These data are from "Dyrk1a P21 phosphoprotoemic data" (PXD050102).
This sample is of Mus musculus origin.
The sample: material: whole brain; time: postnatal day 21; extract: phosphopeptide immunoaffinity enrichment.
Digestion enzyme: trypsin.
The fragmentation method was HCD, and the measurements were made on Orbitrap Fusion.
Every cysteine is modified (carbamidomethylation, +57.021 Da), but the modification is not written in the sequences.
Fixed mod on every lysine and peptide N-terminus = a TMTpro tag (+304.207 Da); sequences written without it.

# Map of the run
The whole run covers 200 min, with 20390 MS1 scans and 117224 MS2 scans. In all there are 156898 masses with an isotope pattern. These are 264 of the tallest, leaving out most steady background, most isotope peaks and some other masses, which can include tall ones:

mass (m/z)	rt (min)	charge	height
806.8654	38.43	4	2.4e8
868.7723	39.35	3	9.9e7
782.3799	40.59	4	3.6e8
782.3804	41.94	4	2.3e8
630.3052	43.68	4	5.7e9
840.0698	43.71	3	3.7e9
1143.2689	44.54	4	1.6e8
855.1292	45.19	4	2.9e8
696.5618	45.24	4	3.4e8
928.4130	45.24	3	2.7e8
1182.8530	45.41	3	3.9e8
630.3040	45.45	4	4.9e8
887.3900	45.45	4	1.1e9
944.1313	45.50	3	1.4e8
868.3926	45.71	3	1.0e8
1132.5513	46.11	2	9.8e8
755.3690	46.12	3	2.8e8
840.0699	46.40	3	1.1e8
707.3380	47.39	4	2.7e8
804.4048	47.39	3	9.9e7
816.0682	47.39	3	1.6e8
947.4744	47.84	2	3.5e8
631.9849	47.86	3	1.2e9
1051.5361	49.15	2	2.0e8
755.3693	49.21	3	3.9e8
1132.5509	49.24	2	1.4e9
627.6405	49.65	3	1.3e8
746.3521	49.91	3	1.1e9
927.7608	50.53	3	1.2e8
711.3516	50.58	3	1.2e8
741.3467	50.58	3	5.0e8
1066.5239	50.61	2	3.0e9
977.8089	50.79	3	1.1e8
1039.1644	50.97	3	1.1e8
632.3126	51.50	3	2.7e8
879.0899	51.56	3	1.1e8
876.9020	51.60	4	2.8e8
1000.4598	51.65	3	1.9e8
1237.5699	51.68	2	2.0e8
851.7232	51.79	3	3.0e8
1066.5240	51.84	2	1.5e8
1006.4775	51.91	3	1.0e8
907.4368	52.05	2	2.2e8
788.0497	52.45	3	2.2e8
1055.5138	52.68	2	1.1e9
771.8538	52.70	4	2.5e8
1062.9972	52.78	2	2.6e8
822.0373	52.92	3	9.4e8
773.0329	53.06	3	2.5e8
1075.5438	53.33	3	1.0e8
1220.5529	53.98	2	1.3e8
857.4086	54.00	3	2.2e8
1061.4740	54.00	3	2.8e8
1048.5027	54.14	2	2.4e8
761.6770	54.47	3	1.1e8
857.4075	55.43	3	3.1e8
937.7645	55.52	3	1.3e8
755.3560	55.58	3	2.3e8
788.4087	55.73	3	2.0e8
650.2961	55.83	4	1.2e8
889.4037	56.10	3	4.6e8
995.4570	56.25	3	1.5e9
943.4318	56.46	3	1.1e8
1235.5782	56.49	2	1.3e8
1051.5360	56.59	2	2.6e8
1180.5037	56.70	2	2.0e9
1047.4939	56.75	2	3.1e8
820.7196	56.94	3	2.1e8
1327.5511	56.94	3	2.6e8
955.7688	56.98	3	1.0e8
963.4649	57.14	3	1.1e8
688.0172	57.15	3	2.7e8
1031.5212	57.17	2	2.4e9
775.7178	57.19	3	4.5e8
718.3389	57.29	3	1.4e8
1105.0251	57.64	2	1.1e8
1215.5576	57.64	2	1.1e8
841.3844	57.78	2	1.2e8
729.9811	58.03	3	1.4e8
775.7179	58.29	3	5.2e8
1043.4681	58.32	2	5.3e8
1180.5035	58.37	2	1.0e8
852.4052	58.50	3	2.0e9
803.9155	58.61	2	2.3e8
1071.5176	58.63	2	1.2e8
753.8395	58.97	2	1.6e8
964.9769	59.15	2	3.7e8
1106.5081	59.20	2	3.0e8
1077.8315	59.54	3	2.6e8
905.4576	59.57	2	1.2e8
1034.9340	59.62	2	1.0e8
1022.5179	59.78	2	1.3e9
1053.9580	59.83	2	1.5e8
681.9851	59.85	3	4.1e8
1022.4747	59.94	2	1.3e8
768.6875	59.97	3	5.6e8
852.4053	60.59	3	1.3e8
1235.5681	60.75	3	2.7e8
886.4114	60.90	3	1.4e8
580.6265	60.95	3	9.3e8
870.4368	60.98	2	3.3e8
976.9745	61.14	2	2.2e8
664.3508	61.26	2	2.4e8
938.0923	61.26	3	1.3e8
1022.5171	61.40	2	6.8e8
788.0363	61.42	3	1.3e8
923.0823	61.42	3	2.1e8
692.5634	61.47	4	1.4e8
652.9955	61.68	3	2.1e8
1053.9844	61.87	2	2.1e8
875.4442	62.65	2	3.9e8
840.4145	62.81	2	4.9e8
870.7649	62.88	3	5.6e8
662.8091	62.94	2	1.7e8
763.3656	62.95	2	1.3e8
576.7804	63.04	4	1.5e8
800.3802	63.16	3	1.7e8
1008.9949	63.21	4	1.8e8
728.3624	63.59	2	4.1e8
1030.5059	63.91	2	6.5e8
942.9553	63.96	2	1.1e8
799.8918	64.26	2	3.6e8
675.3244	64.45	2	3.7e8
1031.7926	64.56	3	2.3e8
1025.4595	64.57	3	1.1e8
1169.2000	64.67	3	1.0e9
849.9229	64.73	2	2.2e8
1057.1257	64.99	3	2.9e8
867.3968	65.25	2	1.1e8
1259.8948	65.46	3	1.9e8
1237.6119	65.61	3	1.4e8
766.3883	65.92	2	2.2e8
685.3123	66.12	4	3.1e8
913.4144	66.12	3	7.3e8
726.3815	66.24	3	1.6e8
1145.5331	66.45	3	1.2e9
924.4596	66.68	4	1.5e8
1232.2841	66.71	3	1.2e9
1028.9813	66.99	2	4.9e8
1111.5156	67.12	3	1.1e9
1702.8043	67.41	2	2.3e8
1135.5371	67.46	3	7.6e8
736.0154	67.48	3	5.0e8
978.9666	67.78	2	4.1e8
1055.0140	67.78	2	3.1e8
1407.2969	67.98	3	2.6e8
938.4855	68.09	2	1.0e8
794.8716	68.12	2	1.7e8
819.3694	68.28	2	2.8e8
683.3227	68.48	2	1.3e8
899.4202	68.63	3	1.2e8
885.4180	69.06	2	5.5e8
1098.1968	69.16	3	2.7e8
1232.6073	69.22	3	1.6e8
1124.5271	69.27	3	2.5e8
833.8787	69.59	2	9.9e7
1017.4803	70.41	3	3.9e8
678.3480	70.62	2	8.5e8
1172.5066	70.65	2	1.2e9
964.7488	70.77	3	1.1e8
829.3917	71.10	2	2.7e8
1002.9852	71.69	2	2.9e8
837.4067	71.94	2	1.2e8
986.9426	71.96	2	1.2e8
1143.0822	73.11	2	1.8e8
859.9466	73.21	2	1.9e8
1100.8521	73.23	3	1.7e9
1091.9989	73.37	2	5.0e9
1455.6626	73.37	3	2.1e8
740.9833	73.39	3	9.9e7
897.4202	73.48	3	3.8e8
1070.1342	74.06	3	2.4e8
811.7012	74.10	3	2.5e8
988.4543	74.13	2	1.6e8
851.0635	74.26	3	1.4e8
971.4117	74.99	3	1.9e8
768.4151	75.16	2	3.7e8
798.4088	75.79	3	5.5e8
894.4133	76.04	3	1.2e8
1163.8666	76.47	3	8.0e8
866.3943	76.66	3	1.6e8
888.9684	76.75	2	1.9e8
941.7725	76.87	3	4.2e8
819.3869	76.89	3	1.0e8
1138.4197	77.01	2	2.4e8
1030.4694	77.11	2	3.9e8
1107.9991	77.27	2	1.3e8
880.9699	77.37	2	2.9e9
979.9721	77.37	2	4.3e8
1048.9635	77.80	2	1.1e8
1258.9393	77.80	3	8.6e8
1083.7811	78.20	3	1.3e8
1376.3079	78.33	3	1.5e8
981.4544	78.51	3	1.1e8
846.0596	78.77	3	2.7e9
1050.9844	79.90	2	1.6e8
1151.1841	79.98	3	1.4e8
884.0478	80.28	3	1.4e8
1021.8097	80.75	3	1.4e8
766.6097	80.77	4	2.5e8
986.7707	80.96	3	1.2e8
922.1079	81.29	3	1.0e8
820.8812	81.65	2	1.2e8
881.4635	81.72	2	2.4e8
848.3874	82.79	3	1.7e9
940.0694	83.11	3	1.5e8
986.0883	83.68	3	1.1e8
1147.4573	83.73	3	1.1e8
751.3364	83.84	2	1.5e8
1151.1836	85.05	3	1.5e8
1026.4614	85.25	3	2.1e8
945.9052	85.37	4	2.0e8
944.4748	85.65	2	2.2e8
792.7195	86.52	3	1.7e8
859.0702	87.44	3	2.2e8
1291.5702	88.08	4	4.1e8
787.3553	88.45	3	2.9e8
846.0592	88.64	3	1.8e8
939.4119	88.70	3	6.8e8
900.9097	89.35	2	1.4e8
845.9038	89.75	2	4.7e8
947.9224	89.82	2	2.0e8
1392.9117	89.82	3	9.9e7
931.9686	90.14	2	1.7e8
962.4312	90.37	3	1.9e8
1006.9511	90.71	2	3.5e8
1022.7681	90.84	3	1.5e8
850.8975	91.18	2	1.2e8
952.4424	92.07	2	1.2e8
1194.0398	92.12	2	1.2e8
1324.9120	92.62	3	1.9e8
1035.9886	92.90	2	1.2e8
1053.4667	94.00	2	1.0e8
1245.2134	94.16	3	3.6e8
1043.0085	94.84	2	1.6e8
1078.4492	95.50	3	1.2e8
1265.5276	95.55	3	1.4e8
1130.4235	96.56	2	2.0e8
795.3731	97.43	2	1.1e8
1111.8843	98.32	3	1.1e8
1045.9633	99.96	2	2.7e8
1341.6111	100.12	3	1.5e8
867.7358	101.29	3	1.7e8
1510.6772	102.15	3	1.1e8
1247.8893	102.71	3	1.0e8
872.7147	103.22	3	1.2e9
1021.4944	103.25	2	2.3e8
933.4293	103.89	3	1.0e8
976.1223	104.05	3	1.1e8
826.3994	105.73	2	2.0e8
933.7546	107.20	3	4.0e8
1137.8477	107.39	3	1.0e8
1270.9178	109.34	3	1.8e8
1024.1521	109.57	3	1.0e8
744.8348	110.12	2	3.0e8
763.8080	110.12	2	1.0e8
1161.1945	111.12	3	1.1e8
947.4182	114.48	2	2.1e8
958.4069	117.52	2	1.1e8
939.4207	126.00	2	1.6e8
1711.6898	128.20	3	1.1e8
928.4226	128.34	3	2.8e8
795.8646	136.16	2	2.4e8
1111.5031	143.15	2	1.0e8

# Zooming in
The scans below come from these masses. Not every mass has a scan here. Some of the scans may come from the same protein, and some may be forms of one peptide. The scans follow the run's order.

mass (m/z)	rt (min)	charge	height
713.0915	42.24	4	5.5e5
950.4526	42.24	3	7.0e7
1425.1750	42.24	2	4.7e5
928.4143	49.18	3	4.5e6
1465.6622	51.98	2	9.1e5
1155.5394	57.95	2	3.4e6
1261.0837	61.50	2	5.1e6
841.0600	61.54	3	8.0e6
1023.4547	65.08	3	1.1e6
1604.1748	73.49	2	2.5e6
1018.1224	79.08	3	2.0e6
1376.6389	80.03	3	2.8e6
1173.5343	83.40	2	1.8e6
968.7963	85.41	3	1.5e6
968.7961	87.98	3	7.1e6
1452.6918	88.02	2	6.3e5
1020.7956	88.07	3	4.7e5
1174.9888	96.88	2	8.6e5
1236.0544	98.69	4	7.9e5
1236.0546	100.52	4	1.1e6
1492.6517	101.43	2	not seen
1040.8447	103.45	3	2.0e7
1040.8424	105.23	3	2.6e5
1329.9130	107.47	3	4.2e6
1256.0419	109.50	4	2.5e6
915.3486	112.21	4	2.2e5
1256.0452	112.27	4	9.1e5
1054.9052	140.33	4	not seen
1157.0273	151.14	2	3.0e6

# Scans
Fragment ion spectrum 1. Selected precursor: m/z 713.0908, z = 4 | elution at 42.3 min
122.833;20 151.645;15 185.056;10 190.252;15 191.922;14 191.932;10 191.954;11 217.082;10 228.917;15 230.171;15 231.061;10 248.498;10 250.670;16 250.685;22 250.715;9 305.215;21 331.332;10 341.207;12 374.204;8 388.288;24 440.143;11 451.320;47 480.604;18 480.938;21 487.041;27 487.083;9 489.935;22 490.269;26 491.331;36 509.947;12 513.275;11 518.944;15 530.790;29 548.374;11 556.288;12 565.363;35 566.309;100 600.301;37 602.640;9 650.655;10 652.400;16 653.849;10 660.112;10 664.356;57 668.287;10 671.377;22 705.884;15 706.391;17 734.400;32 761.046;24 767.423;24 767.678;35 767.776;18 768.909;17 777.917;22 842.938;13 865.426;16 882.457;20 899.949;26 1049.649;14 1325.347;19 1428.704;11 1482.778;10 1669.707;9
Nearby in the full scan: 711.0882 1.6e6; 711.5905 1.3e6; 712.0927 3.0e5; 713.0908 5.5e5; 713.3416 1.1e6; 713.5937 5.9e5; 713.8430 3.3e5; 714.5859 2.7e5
Matches: {"TARPNSEAPLS[Phospho]GSEDADDSNK": "95%"}
From: Eukaryotic translation initiation factor 5B (Eif5b, Q05D44)
Peak assignments: 305.22 = cleaved tag | 451.32 = y1 | 530.79 = b7²⁺ | 565.36 = y2 | 566.31 = b8²⁺ | 652.40 = y3 | 671.38 = b10²⁺ | 705.88 = b11-H3PO4²⁺ | 706.39 = b11-H3PO4²⁺ isotope | 734.40 = b12-H3PO4²⁺ | 767.42 = y4 | 777.92 = b13-H3PO4²⁺ | 865.43 = y5-NH3 | 882.46 = y5 | 899.95 = b15-H3PO4²⁺

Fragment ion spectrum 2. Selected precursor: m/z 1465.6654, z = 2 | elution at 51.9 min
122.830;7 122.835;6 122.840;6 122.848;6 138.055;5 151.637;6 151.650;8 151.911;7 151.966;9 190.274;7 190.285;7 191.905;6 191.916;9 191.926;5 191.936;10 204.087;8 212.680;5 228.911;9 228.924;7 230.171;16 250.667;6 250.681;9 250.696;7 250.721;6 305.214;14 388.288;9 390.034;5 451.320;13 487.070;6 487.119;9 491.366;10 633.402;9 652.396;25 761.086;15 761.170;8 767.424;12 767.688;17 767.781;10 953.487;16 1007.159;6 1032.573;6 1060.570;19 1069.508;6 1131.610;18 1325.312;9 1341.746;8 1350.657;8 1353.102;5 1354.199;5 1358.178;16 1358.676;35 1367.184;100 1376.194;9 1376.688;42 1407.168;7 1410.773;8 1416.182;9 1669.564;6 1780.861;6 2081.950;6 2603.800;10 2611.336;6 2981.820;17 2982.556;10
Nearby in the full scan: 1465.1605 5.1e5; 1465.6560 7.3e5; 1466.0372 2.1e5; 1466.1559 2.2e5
Matches: {"TARPNSEAPLS[Phospho]GS[Phospho]EDADDSNK isolated at M+1": "90%"}
From: Eukaryotic translation initiation factor 5B (Eif5b, Q05D44)
Peak assignments: 305.21 = cleaved tag | 451.32 = y1 | 633.40 = b3 | 652.40 = y3 | 767.42 = y4 | 953.49 = y6 | 1032.57 = a7 | 1060.57 = b7 | 1131.61 = b8 | 1341.75 = b10 | 1410.77 = b11-H3PO4 | 1416.18 = precursor-H3PO4²⁺

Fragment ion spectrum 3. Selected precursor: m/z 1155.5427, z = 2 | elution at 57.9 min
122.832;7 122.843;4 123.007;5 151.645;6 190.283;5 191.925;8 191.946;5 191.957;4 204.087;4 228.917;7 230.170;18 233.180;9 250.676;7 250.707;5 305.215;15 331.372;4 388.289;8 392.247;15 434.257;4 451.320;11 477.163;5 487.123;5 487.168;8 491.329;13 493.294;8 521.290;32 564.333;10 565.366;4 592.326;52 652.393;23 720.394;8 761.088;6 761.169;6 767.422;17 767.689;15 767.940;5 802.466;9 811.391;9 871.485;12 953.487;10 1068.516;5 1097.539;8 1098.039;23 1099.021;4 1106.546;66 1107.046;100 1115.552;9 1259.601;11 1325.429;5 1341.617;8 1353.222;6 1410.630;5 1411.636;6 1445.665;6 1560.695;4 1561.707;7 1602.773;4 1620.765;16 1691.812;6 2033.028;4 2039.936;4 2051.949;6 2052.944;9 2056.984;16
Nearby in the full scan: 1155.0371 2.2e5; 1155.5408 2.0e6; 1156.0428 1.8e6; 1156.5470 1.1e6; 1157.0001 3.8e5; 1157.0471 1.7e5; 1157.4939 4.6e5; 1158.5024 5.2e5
Compared with scan 1, the neutral mass is about 539.26 Da lighter. The peaks in common include scan 1's y1, y2, y3 and y4.
Matches: {"SEAPLS[Phospho]GSEDADDSNK": "95%"}
From: Eukaryotic translation initiation factor 5B (Eif5b, Q05D44)
Peak assignments: 305.22 = cleaved tag | 392.25 = b1 | 451.32 = y1 | 493.29 = a2 | 521.29 = b2 | 564.33 = a3 | 565.37 = y2 | 592.33 = b3 | 652.39 = y3 | 767.42 = y4 | 802.47 = b5 | 871.49 = b6-H3PO4 | 953.49 = y6 | 1068.52 = y7 | 1106.55 = precursor-H3PO4²⁺ | 1107.05 = precursor-H3PO4²⁺ isotope | 1259.60 = b10-H3PO4 | 1341.62 = y10 | 1445.67 = b12-H3PO4 | 1560.70 = b13-H3PO4 | 1561.71 = b13-H3PO4 isotope | 1620.77 = y13-H3PO4 | 1691.81 = y14-H3PO4

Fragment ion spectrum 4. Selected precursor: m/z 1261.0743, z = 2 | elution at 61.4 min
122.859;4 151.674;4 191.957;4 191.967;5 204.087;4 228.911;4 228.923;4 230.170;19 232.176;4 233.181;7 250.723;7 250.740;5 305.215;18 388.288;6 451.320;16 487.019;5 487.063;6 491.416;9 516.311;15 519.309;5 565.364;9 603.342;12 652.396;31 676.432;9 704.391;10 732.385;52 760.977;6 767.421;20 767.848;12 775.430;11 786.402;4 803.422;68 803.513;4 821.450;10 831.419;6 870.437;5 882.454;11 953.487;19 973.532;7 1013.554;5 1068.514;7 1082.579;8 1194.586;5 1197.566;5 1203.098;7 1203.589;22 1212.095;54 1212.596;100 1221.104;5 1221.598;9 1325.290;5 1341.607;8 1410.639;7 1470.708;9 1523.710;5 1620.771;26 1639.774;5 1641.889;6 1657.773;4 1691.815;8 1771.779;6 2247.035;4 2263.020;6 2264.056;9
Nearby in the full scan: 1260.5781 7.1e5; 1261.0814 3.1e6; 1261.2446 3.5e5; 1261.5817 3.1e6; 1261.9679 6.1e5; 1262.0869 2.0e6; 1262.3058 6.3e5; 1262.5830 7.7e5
Relative to scan 3, the neutral mass is about 211.06 Da heavier. The peaks in common include scan 3's y1, y2, y3, y4, y6, y7 and y10.
Matches: {"PNSEAPLS[Phospho]GSEDADDSNK": "95%"}
From: Eukaryotic translation initiation factor 5B (Eif5b, Q05D44)
Peak assignments: 305.22 = cleaved tag | 451.32 = y1 | 516.31 = b2 | 565.36 = y2 | 603.34 = b3 | 652.40 = y3 | 704.39 = a4 | 732.39 = b4 | 767.42 = y4 | 775.43 = a5 | 786.40 = b5-NH3 | 803.42 = b5 | 882.45 = y5 | 953.49 = y6 | 1013.55 = b7 | 1068.51 = y7 | 1082.58 = b8-H3PO4 | 1197.57 = y8 | 1212.10 = precursor-H3PO4²⁺ | 1212.60 = precursor-H3PO4²⁺ isotope | 1341.61 = y10 | 1410.64 = y11-H3PO4 | 1470.71 = b12-H3PO4 | 1523.71 = y12-H3PO4 | 1620.77 = y13-H3PO4 | 1691.82 = y14-H3PO4

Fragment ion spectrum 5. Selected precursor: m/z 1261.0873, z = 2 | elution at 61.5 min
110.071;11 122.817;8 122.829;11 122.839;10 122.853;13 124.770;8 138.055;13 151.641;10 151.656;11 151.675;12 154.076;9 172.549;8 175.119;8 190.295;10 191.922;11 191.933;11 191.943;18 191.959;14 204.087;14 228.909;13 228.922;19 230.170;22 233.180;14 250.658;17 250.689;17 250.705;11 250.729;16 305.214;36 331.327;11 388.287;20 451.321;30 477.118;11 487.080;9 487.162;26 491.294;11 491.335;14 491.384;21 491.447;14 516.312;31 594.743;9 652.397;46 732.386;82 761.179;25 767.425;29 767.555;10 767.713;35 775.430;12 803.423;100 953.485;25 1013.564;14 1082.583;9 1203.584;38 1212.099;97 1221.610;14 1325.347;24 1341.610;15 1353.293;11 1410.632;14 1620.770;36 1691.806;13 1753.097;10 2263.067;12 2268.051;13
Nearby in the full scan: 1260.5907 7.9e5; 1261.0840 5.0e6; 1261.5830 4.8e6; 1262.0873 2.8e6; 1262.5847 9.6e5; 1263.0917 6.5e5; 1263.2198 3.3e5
Same precursor as scan 4 and at about the same time. Shared peaks include scan 4's b4, b5, b7, y1, y3, y4, y6 and y10.
Matches: {"PNSEAPLS[Phospho]GSEDADDSNK": "95%"}
From: Eukaryotic translation initiation factor 5B (Eif5b, Q05D44)
Peak assignments: 305.21 = cleaved tag | 451.32 = y1 | 516.31 = b2 | 652.40 = y3 | 732.39 = b4 | 767.43 = y4 | 775.43 = a5 | 803.42 = b5 | 953.49 = y6 | 1013.56 = b7 | 1082.58 = b8-H3PO4 | 1212.10 = precursor-H3PO4²⁺ | 1341.61 = y10 | 1410.63 = y11-H3PO4 | 1620.77 = y13-H3PO4 | 1691.81 = y14-H3PO4

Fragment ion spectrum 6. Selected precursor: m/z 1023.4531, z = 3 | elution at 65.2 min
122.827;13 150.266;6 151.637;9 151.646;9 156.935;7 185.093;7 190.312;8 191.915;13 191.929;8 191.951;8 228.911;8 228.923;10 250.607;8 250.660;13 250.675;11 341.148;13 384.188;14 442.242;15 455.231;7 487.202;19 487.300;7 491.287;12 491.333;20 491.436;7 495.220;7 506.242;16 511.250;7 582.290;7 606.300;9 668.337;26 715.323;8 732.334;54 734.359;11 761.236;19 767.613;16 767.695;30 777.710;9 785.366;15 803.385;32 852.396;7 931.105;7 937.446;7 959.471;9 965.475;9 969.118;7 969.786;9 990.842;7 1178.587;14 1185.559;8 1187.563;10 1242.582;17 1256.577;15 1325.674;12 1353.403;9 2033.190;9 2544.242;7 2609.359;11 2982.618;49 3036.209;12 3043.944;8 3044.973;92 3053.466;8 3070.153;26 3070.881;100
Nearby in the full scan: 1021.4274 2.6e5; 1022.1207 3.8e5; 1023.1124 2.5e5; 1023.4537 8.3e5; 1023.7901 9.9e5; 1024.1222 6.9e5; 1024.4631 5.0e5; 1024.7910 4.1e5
Matches: {"DGEQS[Phospho]PSEASPSAQAGPENIPEPM[Oxidation]SR": "85%"}
From: Trafficking protein particle complex subunit 12 (Trappc12, Q8K2L8)
Peak assignments: 442.24 = y4-CH4SO | 506.24 = y4 | 606.30 = b3 | 668.34 = y6-CH4SO | 732.33 = y6 | 734.36 = b4 | 803.39 = b5-H3PO4 | 959.47 = y8 | 1178.59 = y11-CH4SO | 1185.56 = y10 | 1187.56 = b9-H3PO4 | 1242.58 = y11

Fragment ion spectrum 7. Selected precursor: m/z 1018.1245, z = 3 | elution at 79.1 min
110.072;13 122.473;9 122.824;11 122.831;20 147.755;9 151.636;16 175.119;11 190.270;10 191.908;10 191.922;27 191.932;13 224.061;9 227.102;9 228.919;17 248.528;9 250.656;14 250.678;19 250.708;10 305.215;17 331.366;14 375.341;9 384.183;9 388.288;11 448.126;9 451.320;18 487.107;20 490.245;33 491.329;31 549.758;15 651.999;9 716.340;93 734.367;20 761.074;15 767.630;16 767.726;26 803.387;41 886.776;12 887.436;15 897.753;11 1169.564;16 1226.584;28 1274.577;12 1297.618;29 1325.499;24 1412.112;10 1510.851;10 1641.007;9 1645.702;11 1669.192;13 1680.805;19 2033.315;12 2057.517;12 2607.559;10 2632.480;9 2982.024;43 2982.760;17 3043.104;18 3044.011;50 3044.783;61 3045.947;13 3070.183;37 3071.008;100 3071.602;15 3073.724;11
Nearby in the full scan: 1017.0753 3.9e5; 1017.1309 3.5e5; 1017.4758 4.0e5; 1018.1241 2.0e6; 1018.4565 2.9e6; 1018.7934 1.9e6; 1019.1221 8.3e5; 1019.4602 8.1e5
Relative to scan 6, the neutral mass is about 15.99 Da lighter. Recurring here: scan 6's b4. Shifted by that mass: scan 6's y4 to 490.25, y6 to 716.34, y10 to 1169.56, y11 to 1226.58.
Matches: {"DGEQS[Phospho]PSEASPSAQAGPENIPEPMSR": "85%"}
From: Trafficking protein particle complex subunit 12 (Trappc12, Q8K2L8)
Peak assignments: 175.12 = y1 | 305.22 = cleaved tag | 490.25 = y4 | 716.34 = y6 | 734.37 = b4 | 803.39 = b5-H3PO4 | 1169.56 = y10 | 1226.58 = y11 | 1274.58 = b10-H3PO4 | 1297.62 = y12 | 1680.81 = y16

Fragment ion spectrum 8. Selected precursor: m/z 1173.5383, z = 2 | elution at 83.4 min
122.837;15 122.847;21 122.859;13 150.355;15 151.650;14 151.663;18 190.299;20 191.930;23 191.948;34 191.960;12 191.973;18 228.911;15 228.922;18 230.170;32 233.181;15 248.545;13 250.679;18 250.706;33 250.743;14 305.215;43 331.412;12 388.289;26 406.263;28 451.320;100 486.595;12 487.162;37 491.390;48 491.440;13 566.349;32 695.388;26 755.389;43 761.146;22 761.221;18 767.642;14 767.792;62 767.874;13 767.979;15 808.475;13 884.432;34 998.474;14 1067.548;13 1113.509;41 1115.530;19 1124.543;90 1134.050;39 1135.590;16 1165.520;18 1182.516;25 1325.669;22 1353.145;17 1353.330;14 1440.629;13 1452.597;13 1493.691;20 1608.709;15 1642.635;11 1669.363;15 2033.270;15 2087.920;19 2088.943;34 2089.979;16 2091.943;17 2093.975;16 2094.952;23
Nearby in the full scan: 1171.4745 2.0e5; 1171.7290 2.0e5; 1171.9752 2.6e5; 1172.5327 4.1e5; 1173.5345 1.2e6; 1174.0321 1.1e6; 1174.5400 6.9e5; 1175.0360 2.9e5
Matches: {"TSFDENDS[Phospho]EELEDK": "99%"}
From: Eukaryotic translation initiation factor 5B (Eif5b, Q05D44)
Peak assignments: 305.22 = cleaved tag | 406.26 = b1 | 451.32 = y1 | 566.35 = y2 | 695.39 = y3 | 755.39 = b4 | 808.48 = y4 | 884.43 = b5 | 998.47 = b6 | 1113.51 = b7 | 1124.54 = precursor-H3PO4²⁺ | 1135.59 = y7-H3PO4 | 1182.52 = b8-H3PO4 | 1493.69 = y10-H3PO4 | 1608.71 = y11-H3PO4

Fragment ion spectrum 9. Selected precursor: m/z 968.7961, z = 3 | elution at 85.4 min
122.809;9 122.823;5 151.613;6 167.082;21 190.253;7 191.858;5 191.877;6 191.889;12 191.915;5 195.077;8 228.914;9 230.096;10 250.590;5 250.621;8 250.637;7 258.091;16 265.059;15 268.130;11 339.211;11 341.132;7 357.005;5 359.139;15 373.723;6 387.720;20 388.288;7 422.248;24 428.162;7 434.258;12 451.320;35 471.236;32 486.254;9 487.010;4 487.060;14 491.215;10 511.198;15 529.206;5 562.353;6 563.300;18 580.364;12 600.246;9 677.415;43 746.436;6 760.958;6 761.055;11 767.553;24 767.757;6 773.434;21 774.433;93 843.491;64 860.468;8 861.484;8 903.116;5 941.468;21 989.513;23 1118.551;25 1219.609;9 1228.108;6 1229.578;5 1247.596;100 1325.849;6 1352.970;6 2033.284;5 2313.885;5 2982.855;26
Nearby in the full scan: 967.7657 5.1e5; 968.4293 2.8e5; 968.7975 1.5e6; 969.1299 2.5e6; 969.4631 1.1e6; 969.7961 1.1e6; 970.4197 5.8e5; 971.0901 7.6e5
Matches: {"EEPLSEEEPCTSTAVPS[Phospho]PEK": "99%"}
From: Nucleolar protein 58 (Nop58, Q6DFW4)
Peak assignments: 230.10 = internal PC-CO | 258.09 = internal PC | 265.06 = internal PS[Phospho] | 339.21 = y3²⁺ | 359.14 = internal PCT | 373.72 = y4-H3PO4²⁺ | 422.25 = y5-H3PO4²⁺ | 434.26 = b1 | 451.32 = y1 | 471.24 = y5²⁺ | 562.35 = y2-H2O | 563.30 = b2 | 580.36 = y2 | 677.42 = y3 | 746.44 = y4-H3PO4 | 773.43 = b4 | 843.49 = y5-H3PO4 | 860.47 = b5 | 941.47 = y5 | 989.51 = b6 | 1118.55 = b7 | 1219.61 = a8 | 1229.58 = b8-H2O | 1247.60 = b8

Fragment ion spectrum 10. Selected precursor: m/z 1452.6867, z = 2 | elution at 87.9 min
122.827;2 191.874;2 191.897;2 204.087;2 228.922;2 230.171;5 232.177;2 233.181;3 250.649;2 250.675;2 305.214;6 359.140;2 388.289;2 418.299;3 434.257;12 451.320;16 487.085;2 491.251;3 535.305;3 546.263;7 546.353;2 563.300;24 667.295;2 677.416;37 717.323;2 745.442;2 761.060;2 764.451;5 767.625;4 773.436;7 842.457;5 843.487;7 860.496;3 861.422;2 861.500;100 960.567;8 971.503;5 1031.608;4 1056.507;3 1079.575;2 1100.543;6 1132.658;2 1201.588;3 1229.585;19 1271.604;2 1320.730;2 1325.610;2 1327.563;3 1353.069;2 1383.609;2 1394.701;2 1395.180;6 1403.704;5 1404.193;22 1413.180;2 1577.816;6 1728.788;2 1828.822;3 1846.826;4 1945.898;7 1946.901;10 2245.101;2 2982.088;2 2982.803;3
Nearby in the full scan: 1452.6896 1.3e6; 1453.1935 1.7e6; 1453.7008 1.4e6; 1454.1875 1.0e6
The same neutral mass as scan 9, in a different charge state, but 3 min later. A modification may sit on another residue here, which would move the fragments between the two sites. Shared peaks include scan 9's b1, b2, b4, y1 and y3.
Matches: {"EEPLS[Phospho]EEEPCTSTAVPSPEK": "99%"}
From: Nucleolar protein 58 (Nop58, Q6DFW4)
Peak assignments: 305.21 = cleaved tag | 359.14 = internal PCT | 434.26 = b1 | 451.32 = y1 | 535.31 = a2 | 563.30 = b2 | 677.42 = y3 | 745.44 = a4 | 764.45 = y4 | 773.44 = b4 | 842.46 = b5-H3PO4 | 843.49 = y5-H2O | 861.50 = y5 | 960.57 = y6 | 971.50 = b6-H3PO4 | 1031.61 = y7 | 1100.54 = b7-H3PO4 | 1132.66 = y8 | 1229.59 = b8-H3PO4 | 1320.73 = y10 | 1327.56 = b8 | 1403.70 = precursor-H3PO4²⁺ | 1577.82 = y12 | 1846.83 = b14-H3PO4 | 1945.90 = b15-H3PO4 | 1946.90 = b15-H3PO4 isotope

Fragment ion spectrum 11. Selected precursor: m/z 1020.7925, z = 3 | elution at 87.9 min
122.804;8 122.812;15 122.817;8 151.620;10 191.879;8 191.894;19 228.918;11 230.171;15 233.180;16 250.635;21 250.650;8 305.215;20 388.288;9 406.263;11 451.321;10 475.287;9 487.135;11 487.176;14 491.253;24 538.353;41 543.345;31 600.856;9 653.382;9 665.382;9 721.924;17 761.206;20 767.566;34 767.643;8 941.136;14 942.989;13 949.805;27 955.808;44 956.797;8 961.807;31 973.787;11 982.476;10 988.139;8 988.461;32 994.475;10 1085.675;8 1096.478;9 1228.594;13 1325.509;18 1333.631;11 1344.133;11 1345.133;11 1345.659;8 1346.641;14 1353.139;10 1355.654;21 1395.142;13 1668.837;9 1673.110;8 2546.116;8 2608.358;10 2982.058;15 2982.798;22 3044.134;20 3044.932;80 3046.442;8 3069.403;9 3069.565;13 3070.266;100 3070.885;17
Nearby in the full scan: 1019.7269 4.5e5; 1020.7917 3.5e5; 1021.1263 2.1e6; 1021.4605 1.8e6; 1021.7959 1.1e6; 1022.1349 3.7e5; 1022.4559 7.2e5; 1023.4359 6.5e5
Matches: {"TS[Phospho]FDENDS[Phospho]EELEDKDSK": "98%"}
From: Eukaryotic translation initiation factor 5B (Eif5b, Q05D44)
Peak assignments: 305.22 = cleaved tag | 406.26 = b1 | 451.32 = y1 | 475.29 = b2-H3PO4 | 538.35 = y2 | 543.35 = y4²⁺ | 600.86 = y5²⁺ | 653.38 = y3 | 665.38 = y6²⁺ | 721.92 = y7²⁺ | 942.99 = y11-H3PO4²⁺ | 988.14 = precursor-H3PO4³⁺ | 1085.68 = y4

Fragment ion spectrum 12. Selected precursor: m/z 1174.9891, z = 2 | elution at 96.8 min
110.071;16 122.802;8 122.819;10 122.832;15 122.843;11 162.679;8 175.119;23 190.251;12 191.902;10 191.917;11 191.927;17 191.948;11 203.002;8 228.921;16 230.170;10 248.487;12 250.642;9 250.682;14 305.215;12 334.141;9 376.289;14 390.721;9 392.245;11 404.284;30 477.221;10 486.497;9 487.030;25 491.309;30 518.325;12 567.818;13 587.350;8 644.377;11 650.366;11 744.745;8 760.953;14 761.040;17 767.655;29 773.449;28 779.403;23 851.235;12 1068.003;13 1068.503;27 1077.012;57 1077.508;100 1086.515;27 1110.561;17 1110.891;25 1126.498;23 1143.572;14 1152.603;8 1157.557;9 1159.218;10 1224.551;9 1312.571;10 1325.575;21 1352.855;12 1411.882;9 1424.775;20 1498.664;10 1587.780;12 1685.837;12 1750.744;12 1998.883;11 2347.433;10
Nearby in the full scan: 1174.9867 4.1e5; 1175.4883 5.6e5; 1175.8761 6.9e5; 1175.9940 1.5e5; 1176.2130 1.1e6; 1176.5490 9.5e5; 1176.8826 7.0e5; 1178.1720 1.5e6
Matches: {"VNS[Phospho]SGES[Phospho]GGESDEFLQSR": "45%", "VNS[Phospho]S[Phospho]GESGGESDEFLQSR": "30%", "VNSS[Phospho]GES[Phospho]GGESDEFLQSR": "10%"}
From: Eukaryotic translation initiation factor 5B (Eif5b, Q05D44)
Peak assignments for the leading candidate: 175.12 = y1 | 305.22 = cleaved tag | 376.29 = a1 | 404.28 = b1 | 518.33 = b2 | 587.35 = b3-H3PO4 | 650.37 = y5 | 779.40 = y6 | 1224.55 = y11

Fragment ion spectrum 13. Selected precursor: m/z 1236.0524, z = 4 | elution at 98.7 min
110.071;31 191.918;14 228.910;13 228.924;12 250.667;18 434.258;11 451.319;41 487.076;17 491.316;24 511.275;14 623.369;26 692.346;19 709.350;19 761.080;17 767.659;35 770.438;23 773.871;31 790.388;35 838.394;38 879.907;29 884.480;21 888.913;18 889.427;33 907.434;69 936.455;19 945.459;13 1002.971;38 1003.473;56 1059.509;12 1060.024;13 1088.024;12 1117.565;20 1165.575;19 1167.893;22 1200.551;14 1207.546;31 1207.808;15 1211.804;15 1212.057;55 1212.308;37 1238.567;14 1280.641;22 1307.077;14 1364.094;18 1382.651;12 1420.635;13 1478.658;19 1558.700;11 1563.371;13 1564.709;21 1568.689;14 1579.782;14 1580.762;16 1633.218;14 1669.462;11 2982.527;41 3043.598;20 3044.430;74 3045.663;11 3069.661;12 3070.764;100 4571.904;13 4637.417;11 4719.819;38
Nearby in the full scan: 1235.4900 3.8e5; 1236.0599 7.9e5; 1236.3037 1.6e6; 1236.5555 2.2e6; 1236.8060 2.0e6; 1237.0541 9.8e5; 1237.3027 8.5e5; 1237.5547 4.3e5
Matches: {"EEESQPLYHEETIDLGGDEFAS[Phospho]EENEPTSEGSHNFGDK": "98%"}
From: Trafficking protein particle complex subunit 12 (Trappc12, Q8K2L8)
Peak assignments: 110.07 = H immonium | 434.26 = b1 | 451.32 = y1 | 511.28 = y6²⁺ | 623.37 = y3 | 692.35 = b3 | 709.35 = b9²⁺ | 770.44 = y4 | 773.87 = b10²⁺ | 790.39 = y12²⁺ | 838.39 = b11²⁺ | 879.91 = b12-H2O²⁺ | 884.48 = y5 | 888.91 = b12²⁺ | 889.43 = b5-H2O | 907.43 = b5 | 936.46 = b13-H2O²⁺ | 945.46 = b13²⁺ | 1002.97 = b14²⁺ | 1003.47 = b14²⁺ isotope | 1059.51 = b15²⁺ | 1088.02 = b16²⁺ | 1117.57 = b7 | 1238.57 = b19²⁺ | 1280.64 = b8 | 1579.78 = y12

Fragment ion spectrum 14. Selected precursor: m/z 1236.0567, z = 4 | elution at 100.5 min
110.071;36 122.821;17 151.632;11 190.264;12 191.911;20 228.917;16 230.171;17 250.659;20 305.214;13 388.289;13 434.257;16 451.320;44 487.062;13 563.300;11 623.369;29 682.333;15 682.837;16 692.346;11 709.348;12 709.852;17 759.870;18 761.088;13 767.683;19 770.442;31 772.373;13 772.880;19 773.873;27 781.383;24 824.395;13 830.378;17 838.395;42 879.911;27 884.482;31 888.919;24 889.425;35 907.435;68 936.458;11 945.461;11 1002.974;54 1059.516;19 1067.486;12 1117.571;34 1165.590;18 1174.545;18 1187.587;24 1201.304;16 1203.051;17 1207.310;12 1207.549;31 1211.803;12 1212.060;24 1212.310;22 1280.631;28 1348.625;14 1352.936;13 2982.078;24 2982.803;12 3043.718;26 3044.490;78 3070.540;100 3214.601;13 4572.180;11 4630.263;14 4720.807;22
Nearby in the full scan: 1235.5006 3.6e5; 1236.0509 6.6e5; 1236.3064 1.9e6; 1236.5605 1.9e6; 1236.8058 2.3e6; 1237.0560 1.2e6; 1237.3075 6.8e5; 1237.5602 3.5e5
Same precursor as scan 13, but 2 min later. A modification may sit on another residue here, which would move the fragments between the two sites. Shared peaks include that scan's b12²⁺, b13²⁺, b14²⁺, b15²⁺, y1, y3, y4 and y5.
Matches: {"EEESQPLYHEETIDLGGDEFASEENEPTS[Phospho]EGSHNFGDK": "90%"}
From: Trafficking protein particle complex subunit 12 (Trappc12, Q8K2L8)
Peak assignments: 110.07 = H immonium | 305.21 = cleaved tag | 434.26 = b1 | 451.32 = y1 | 563.30 = b2 | 623.37 = y3 | 682.33 = y10-H3PO4²⁺ | 682.84 = y10-H3PO4²⁺ isotope | 692.35 = b3 | 709.35 = b9²⁺ | 709.85 = b9²⁺ isotope | 770.44 = y4 | 773.87 = b10²⁺ | 781.38 = y12-H3PO4²⁺ | 830.38 = y12²⁺ | 838.40 = b11²⁺ | 879.91 = b12-H2O²⁺ | 884.48 = y5 | 888.92 = b12²⁺ | 889.43 = b5-H2O | 907.44 = b5 | 936.46 = b13-H2O²⁺ | 945.46 = b13²⁺ | 1002.97 = b14²⁺ | 1059.52 = b15²⁺ | 1117.57 = b7 | 1165.59 = y8 | 1280.63 = b8

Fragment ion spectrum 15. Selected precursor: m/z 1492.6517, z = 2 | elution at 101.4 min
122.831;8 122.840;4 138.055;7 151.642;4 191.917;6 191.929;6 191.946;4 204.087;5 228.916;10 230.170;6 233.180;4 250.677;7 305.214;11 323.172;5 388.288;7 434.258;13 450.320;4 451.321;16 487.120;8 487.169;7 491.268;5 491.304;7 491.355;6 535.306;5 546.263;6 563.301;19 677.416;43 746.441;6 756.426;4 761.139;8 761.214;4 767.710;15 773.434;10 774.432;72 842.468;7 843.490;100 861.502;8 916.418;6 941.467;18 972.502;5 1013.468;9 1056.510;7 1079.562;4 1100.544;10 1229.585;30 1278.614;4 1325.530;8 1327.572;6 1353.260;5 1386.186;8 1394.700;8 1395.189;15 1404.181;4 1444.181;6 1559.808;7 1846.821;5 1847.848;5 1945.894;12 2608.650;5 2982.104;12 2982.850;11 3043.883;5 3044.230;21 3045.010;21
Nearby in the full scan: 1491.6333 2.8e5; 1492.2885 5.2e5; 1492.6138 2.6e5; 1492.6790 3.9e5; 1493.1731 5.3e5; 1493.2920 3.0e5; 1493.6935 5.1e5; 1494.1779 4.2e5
Relative to scan 9, this peptide measures about 79.92 Da heavier. The peaks in common include that scan's b1, b2, b4, y1, y3 and y5.
Matches: {"EEPLS[Phospho]EEEPCTSTAVPS[Phospho]PEK": "90%"}
From: Nucleolar protein 58 (Nop58, Q6DFW4)
Peak assignments: 305.21 = cleaved tag | 434.26 = b1 | 451.32 = y1 | 535.31 = a2 | 563.30 = b2 | 677.42 = y3 | 746.44 = y4-H3PO4 | 773.43 = b4 | 843.49 = y5-H3PO4 | 941.47 = y5 | 1100.54 = b7-H3PO4 | 1229.59 = b8-H3PO4 | 1327.57 = b8 | 1559.81 = y12-H3PO4 | 1846.82 = b14-H3PO4 | 1945.89 = b15-H3PO4

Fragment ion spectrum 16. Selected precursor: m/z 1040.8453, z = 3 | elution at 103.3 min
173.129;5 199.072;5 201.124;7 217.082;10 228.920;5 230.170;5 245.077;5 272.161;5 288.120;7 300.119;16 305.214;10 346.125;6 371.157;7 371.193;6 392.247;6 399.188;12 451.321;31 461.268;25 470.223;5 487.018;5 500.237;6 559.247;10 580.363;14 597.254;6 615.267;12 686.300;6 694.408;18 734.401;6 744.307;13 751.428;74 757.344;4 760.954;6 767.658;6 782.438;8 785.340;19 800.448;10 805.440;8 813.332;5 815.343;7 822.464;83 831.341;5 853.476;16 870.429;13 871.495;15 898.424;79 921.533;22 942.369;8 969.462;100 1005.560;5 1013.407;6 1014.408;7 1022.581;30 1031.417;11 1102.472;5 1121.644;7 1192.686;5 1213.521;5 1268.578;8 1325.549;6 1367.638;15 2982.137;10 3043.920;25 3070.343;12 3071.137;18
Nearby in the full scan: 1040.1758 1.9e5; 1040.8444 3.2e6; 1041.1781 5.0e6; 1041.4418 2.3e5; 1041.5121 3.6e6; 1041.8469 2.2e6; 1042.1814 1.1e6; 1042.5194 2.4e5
Matches: {"SS[Phospho]PEIAPSDVTDESEAVTVAGNEK": "99%"}
From: Epidermal growth factor receptor substrate 15 (Eps15, P42567)
Peak assignments: 173.13 = internal VT-CO | 199.07 = internal TD-H2O | 201.12 = internal VT | 217.08 = internal TD | 245.08 = internal DE | 272.16 = internal AVT | 288.12 = internal SEA | 300.12 = internal PSD | 305.21 = cleaved tag | 346.13 = internal TDE | 371.16 = internal APSD | 392.25 = b1 | 399.19 = internal PSDV | 451.32 = y1 | 461.27 = y6²⁺ | 500.24 = internal PSDVT | 559.25 = b2 | 580.36 = y2 | 694.41 = y3 | 734.40 = y4-NH3 | 751.43 = y4 | 757.34 = a4 | 785.34 = b4 | 800.45 = b5-H3PO4 | 805.44 = y5-NH3 | 822.46 = y5 | 870.43 = a5 | 898.42 = b5 | 921.53 = y6 | 969.46 = b6 | 1005.56 = y7-NH3 | 1022.58 = y7 | 1121.64 = y8 | 1192.69 = y9 | 1268.58 = b9 | 1367.64 = b10

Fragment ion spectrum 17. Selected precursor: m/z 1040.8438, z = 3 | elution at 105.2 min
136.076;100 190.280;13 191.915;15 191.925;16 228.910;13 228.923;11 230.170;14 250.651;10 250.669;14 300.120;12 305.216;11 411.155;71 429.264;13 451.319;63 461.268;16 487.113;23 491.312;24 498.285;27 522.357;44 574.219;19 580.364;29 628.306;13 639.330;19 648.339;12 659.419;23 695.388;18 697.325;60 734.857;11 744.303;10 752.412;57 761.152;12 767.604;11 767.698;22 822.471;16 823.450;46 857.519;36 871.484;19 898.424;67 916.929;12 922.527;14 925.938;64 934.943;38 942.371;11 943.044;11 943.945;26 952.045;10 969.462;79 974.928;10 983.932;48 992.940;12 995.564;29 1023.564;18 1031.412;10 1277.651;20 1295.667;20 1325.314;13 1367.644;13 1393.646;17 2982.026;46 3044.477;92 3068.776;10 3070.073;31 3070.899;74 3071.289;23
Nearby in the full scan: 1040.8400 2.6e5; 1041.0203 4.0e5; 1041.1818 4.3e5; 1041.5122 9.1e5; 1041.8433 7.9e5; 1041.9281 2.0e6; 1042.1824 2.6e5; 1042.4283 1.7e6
The same precursor as scan 16, but 2 min later. The peaks in common include that scan's b5, b6, b10, y1, y2, y5 and y6²⁺.
Matches: {"SS[Phospho]PEIAPSDVTDESEAVTVAGNEK": "80%", "S[Phospho]SPEIAPSDVTDESEAVTVAGNEK": "5%"}
From: Epidermal growth factor receptor substrate 15 (Eps15, P42567)
Peak assignments for the leading candidate: 305.22 = cleaved tag | 451.32 = y1 | 461.27 = y6²⁺ | 580.36 = y2 | 628.31 = a3 | 822.47 = y5 | 871.48 = b6-H3PO4 | 898.42 = b5 | 969.46 = b6 | 1367.64 = b10

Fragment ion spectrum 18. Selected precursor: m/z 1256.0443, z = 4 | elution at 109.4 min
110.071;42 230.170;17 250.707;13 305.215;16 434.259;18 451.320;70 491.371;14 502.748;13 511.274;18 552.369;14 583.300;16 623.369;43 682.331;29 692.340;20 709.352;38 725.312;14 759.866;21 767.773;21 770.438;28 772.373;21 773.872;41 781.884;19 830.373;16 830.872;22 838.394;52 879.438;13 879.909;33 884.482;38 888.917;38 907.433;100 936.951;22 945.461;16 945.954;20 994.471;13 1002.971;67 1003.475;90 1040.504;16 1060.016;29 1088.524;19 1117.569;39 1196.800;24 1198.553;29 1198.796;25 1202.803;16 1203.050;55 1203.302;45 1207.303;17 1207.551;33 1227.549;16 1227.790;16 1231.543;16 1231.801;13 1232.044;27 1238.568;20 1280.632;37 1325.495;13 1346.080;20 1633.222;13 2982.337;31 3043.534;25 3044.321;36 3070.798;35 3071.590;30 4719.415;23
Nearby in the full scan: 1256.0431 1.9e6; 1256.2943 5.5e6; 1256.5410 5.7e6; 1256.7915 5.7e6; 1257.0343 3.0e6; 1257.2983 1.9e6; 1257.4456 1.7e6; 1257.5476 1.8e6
Against scan 14, the neutral mass is about 79.95 Da heavier. Recurring here: that scan's b12²⁺, b13²⁺, b14²⁺, y1, y3, y4, y5 and y12²⁺.
Matches: {"EEESQPLYHEETIDLGGDEFAS[Phospho]EENEPTS[Phospho]EGSHNFGDK": "85%", "EEESQPLYHEETIDLGGDEFAS[Phospho]EENEPTSEGS[Phospho]HNFGDK": "5%"}
From: Trafficking protein particle complex subunit 12 (Trappc12, Q8K2L8)
Peak assignments for the leading candidate: 110.07 = H immonium | 305.22 = cleaved tag | 434.26 = b1 | 451.32 = y1 | 511.27 = y6²⁺ | 583.30 = y8²⁺ | 623.37 = y3 | 682.33 = y10-H3PO4²⁺ | 692.34 = b3 | 709.35 = b9²⁺ | 770.44 = y4 | 773.87 = b10²⁺ | 830.37 = y12²⁺ | 830.87 = y12²⁺ isotope | 838.39 = b11²⁺ | 879.44 = a5 | 879.91 = b12-H2O²⁺ | 884.48 = y5 | 888.92 = b12²⁺ | 907.43 = b5 | 936.95 = b13-NH3²⁺ | 945.46 = b13²⁺ | 1002.97 = b14²⁺ | 1003.48 = b14²⁺ isotope | 1117.57 = b7 | 1231.54 = precursor-H3PO4⁴⁺ | 1231.80 = precursor-H3PO4⁴⁺ isotope | 1232.04 = precursor-H3PO4⁴⁺ 2nd isotope | 1238.57 = b19²⁺ | 1280.63 = b8

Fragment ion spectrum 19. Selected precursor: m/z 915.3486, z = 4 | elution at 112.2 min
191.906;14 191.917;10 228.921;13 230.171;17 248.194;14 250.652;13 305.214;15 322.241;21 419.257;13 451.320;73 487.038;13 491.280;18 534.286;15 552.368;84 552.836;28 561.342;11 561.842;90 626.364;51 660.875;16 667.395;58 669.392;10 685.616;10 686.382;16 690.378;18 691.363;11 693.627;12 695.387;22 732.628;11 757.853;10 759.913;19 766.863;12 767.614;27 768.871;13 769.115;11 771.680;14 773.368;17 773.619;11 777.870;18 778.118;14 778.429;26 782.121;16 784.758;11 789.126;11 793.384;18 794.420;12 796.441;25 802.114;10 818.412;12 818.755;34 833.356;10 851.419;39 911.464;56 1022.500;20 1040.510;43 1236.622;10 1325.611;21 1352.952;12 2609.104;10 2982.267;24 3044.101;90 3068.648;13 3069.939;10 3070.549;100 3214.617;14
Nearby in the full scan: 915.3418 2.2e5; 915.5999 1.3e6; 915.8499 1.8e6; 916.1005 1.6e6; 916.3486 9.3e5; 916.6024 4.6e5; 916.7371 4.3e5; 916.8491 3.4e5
Matches: no reliable match

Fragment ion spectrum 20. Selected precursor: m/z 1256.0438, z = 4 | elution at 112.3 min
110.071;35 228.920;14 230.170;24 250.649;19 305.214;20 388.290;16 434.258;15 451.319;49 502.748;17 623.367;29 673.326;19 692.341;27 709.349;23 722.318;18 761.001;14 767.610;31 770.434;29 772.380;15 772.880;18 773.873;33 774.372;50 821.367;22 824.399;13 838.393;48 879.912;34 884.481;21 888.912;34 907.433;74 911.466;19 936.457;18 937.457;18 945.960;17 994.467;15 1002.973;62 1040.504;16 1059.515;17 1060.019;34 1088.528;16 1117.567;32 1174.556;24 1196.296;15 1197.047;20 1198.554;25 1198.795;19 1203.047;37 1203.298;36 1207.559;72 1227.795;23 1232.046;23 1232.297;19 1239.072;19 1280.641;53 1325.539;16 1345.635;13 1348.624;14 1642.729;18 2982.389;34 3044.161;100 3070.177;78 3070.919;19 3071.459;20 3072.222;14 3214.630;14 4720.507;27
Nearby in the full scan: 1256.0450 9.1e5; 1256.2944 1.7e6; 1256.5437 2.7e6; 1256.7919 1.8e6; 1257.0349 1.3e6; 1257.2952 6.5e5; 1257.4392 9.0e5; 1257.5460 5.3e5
The same precursor as scan 18, but 3 min later. A modification may sit on another residue here, which would move the fragments between the two sites. Shared peaks include that scan's b10²⁺, b11²⁺, b12²⁺, b14²⁺, y1, y3, y4 and y5.
Matches: {"EEESQPLYHEETIDLGGDEFASEENEPTS[Phospho]EGS[Phospho]HNFGDK": "80%"}
From: Trafficking protein particle complex subunit 12 (Trappc12, Q8K2L8), if the peptide is right
Peak assignments: 110.07 = H immonium | 305.21 = cleaved tag | 434.26 = b1 | 451.32 = y1 | 623.37 = y3 | 692.34 = b3 | 709.35 = b9²⁺ | 722.32 = y10-H3PO4²⁺ | 770.43 = y4 | 773.87 = b10²⁺ | 774.37 = b10²⁺ isotope | 821.37 = y12-H3PO4²⁺ | 838.39 = b11²⁺ | 879.91 = b12-H2O²⁺ | 884.48 = y5 | 888.91 = b12²⁺ | 907.43 = b5 | 936.46 = b13-H2O²⁺ | 994.47 = b14-NH3²⁺ | 1002.97 = b14²⁺ | 1059.52 = b15²⁺ | 1060.02 = b15²⁺ isotope | 1117.57 = b7 | 1280.64 = b8

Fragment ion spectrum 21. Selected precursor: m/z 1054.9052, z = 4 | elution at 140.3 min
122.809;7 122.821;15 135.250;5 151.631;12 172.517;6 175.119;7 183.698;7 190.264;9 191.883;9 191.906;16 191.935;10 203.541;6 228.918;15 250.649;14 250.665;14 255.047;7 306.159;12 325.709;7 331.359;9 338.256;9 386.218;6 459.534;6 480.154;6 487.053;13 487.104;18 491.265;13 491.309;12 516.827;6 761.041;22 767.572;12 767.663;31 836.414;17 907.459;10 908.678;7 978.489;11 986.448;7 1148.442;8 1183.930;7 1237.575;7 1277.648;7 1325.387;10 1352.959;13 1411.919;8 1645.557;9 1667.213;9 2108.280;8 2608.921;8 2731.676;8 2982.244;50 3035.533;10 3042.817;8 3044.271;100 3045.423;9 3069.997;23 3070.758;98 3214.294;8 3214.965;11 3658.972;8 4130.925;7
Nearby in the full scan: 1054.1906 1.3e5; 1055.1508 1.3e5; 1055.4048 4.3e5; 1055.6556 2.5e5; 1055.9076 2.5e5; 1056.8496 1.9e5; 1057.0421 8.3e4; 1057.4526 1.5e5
Matches: unidentified

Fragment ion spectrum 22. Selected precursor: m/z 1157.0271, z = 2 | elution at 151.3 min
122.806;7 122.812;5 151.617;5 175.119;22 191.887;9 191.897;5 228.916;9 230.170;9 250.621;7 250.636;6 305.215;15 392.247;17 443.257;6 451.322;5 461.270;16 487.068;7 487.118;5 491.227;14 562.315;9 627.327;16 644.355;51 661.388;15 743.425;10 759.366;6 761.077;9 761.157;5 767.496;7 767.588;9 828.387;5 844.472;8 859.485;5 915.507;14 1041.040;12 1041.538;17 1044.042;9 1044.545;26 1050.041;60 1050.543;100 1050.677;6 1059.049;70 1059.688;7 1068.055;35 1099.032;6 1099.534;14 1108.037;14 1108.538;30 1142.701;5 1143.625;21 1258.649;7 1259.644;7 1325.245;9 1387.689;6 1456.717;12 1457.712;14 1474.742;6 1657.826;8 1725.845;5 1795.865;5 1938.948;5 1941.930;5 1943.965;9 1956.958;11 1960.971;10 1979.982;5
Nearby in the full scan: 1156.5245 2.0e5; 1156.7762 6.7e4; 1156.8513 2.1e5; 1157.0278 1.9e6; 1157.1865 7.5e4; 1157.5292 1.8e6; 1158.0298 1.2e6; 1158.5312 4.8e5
Matches: {"SS[Phospho]TVS[Phospho]EDVEATVPMLQR": "85%", "SST[Phospho]VS[Phospho]EDVEATVPMLQR": "15%"}
From: Volume-regulated anion channel subunit LRRC8A (Lrrc8a, Q80WG5)
Peak assignments for the leading candidate: 175.12 = y1 | 305.22 = cleaved tag | 392.25 = b1 | 461.27 = b2-H3PO4 | 562.32 = b3-H3PO4 | 627.33 = y5-NH3 | 644.36 = y5 | 661.39 = b4-H3PO4 | 743.43 = y6 | 759.37 = b4 | 828.39 = b5-H3PO4 | 844.47 = y7 | 915.51 = y8 | 1044.55 = y9 | 1108.04 = precursor-H3PO4²⁺ | 1108.54 = precursor-H3PO4²⁺ isotope | 1143.63 = y10 | 1258.65 = y11 | 1259.64 = y11 isotope | 1387.69 = y12 | 1456.72 = y13-H3PO4 | 1457.71 = y13-H3PO4 isotope

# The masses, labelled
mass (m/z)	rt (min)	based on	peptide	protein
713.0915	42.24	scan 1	TARPNSEAPLS[Phospho]GSEDADDSNK	Eif5b
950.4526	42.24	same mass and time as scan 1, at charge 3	TARPNSEAPLS[Phospho]GSEDADDSNK	Eif5b
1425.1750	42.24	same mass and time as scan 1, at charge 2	TARPNSEAPLS[Phospho]GSEDADDSNK	Eif5b
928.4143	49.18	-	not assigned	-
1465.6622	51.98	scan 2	TARPNSEAPLS[Phospho]GS[Phospho]EDADDSNK isolated at M+1	Eif5b
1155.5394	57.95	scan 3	SEAPLS[Phospho]GSEDADDSNK	Eif5b
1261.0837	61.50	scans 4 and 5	PNSEAPLS[Phospho]GSEDADDSNK	Eif5b
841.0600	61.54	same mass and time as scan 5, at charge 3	PNSEAPLS[Phospho]GSEDADDSNK	Eif5b
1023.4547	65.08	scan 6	DGEQS[Phospho]PSEASPSAQAGPENIPEPM[Oxidation]SR	Trappc12
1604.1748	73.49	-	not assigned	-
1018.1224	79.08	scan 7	DGEQS[Phospho]PSEASPSAQAGPENIPEPMSR	Trappc12
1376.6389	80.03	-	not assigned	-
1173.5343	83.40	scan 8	TSFDENDS[Phospho]EELEDK	Eif5b
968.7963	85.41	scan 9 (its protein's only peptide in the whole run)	EEPLSEEEPCTSTAVPS[Phospho]PEK	Nop58 (rests on one peptide)
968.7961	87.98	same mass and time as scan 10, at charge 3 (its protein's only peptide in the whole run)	EEPLS[Phospho]EEEPCTSTAVPSPEK	Nop58 (rests on one peptide)
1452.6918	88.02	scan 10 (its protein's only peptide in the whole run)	EEPLS[Phospho]EEEPCTSTAVPSPEK	Nop58 (rests on one peptide)
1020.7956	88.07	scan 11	TS[Phospho]FDENDS[Phospho]EELEDKDSK	Eif5b
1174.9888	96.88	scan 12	VNS[Phospho]SGES[Phospho]GGESDEFLQSR (site uncertain)	Eif5b
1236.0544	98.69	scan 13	EEESQPLYHEETIDLGGDEFAS[Phospho]EENEPTSEGSHNFGDK	Trappc12
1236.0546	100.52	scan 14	EEESQPLYHEETIDLGGDEFASEENEPTS[Phospho]EGSHNFGDK	Trappc12
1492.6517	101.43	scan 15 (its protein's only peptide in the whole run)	EEPLS[Phospho]EEEPCTSTAVPS[Phospho]PEK	Nop58 (rests on one peptide)
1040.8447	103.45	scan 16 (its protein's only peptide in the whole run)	SS[Phospho]PEIAPSDVTDESEAVTVAGNEK	Eps15 (rests on one peptide)
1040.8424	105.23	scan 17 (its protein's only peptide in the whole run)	SS[Phospho]PEIAPSDVTDESEAVTVAGNEK (site uncertain)	Eps15 (rests on one peptide)
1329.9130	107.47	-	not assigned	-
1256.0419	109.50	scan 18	EEESQPLYHEETIDLGGDEFAS[Phospho]EENEPTS[Phospho]EGSHNFGDK (site uncertain)	Trappc12
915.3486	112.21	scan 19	not assigned	-
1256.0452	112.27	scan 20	EEESQPLYHEETIDLGGDEFASEENEPTS[Phospho]EGS[Phospho]HNFGDK (uncertain)	Trappc12, if the peptide is right
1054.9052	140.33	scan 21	not assigned	-
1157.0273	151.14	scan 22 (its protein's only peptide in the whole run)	SS[Phospho]TVS[Phospho]EDVEATVPMLQR (site uncertain)	Lrrc8a (rests on one peptide)

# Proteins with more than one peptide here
- Scans 1, 2, 3, 4, 5, 8, 11 and 12: 6 peptides of Eukaryotic translation initiation factor 5B (Eif5b, Q05D44). These scans cover residues 107-123, 127-147 and 181-198 of its 1216 residues.
- Scans 6, 7, 13, 14 and 18: 2 peptides of Trafficking protein particle complex subunit 12 (Trappc12, Q8K2L8). These scans cover residues 6-69 of its 797 residues. Scan 20 may belong here too.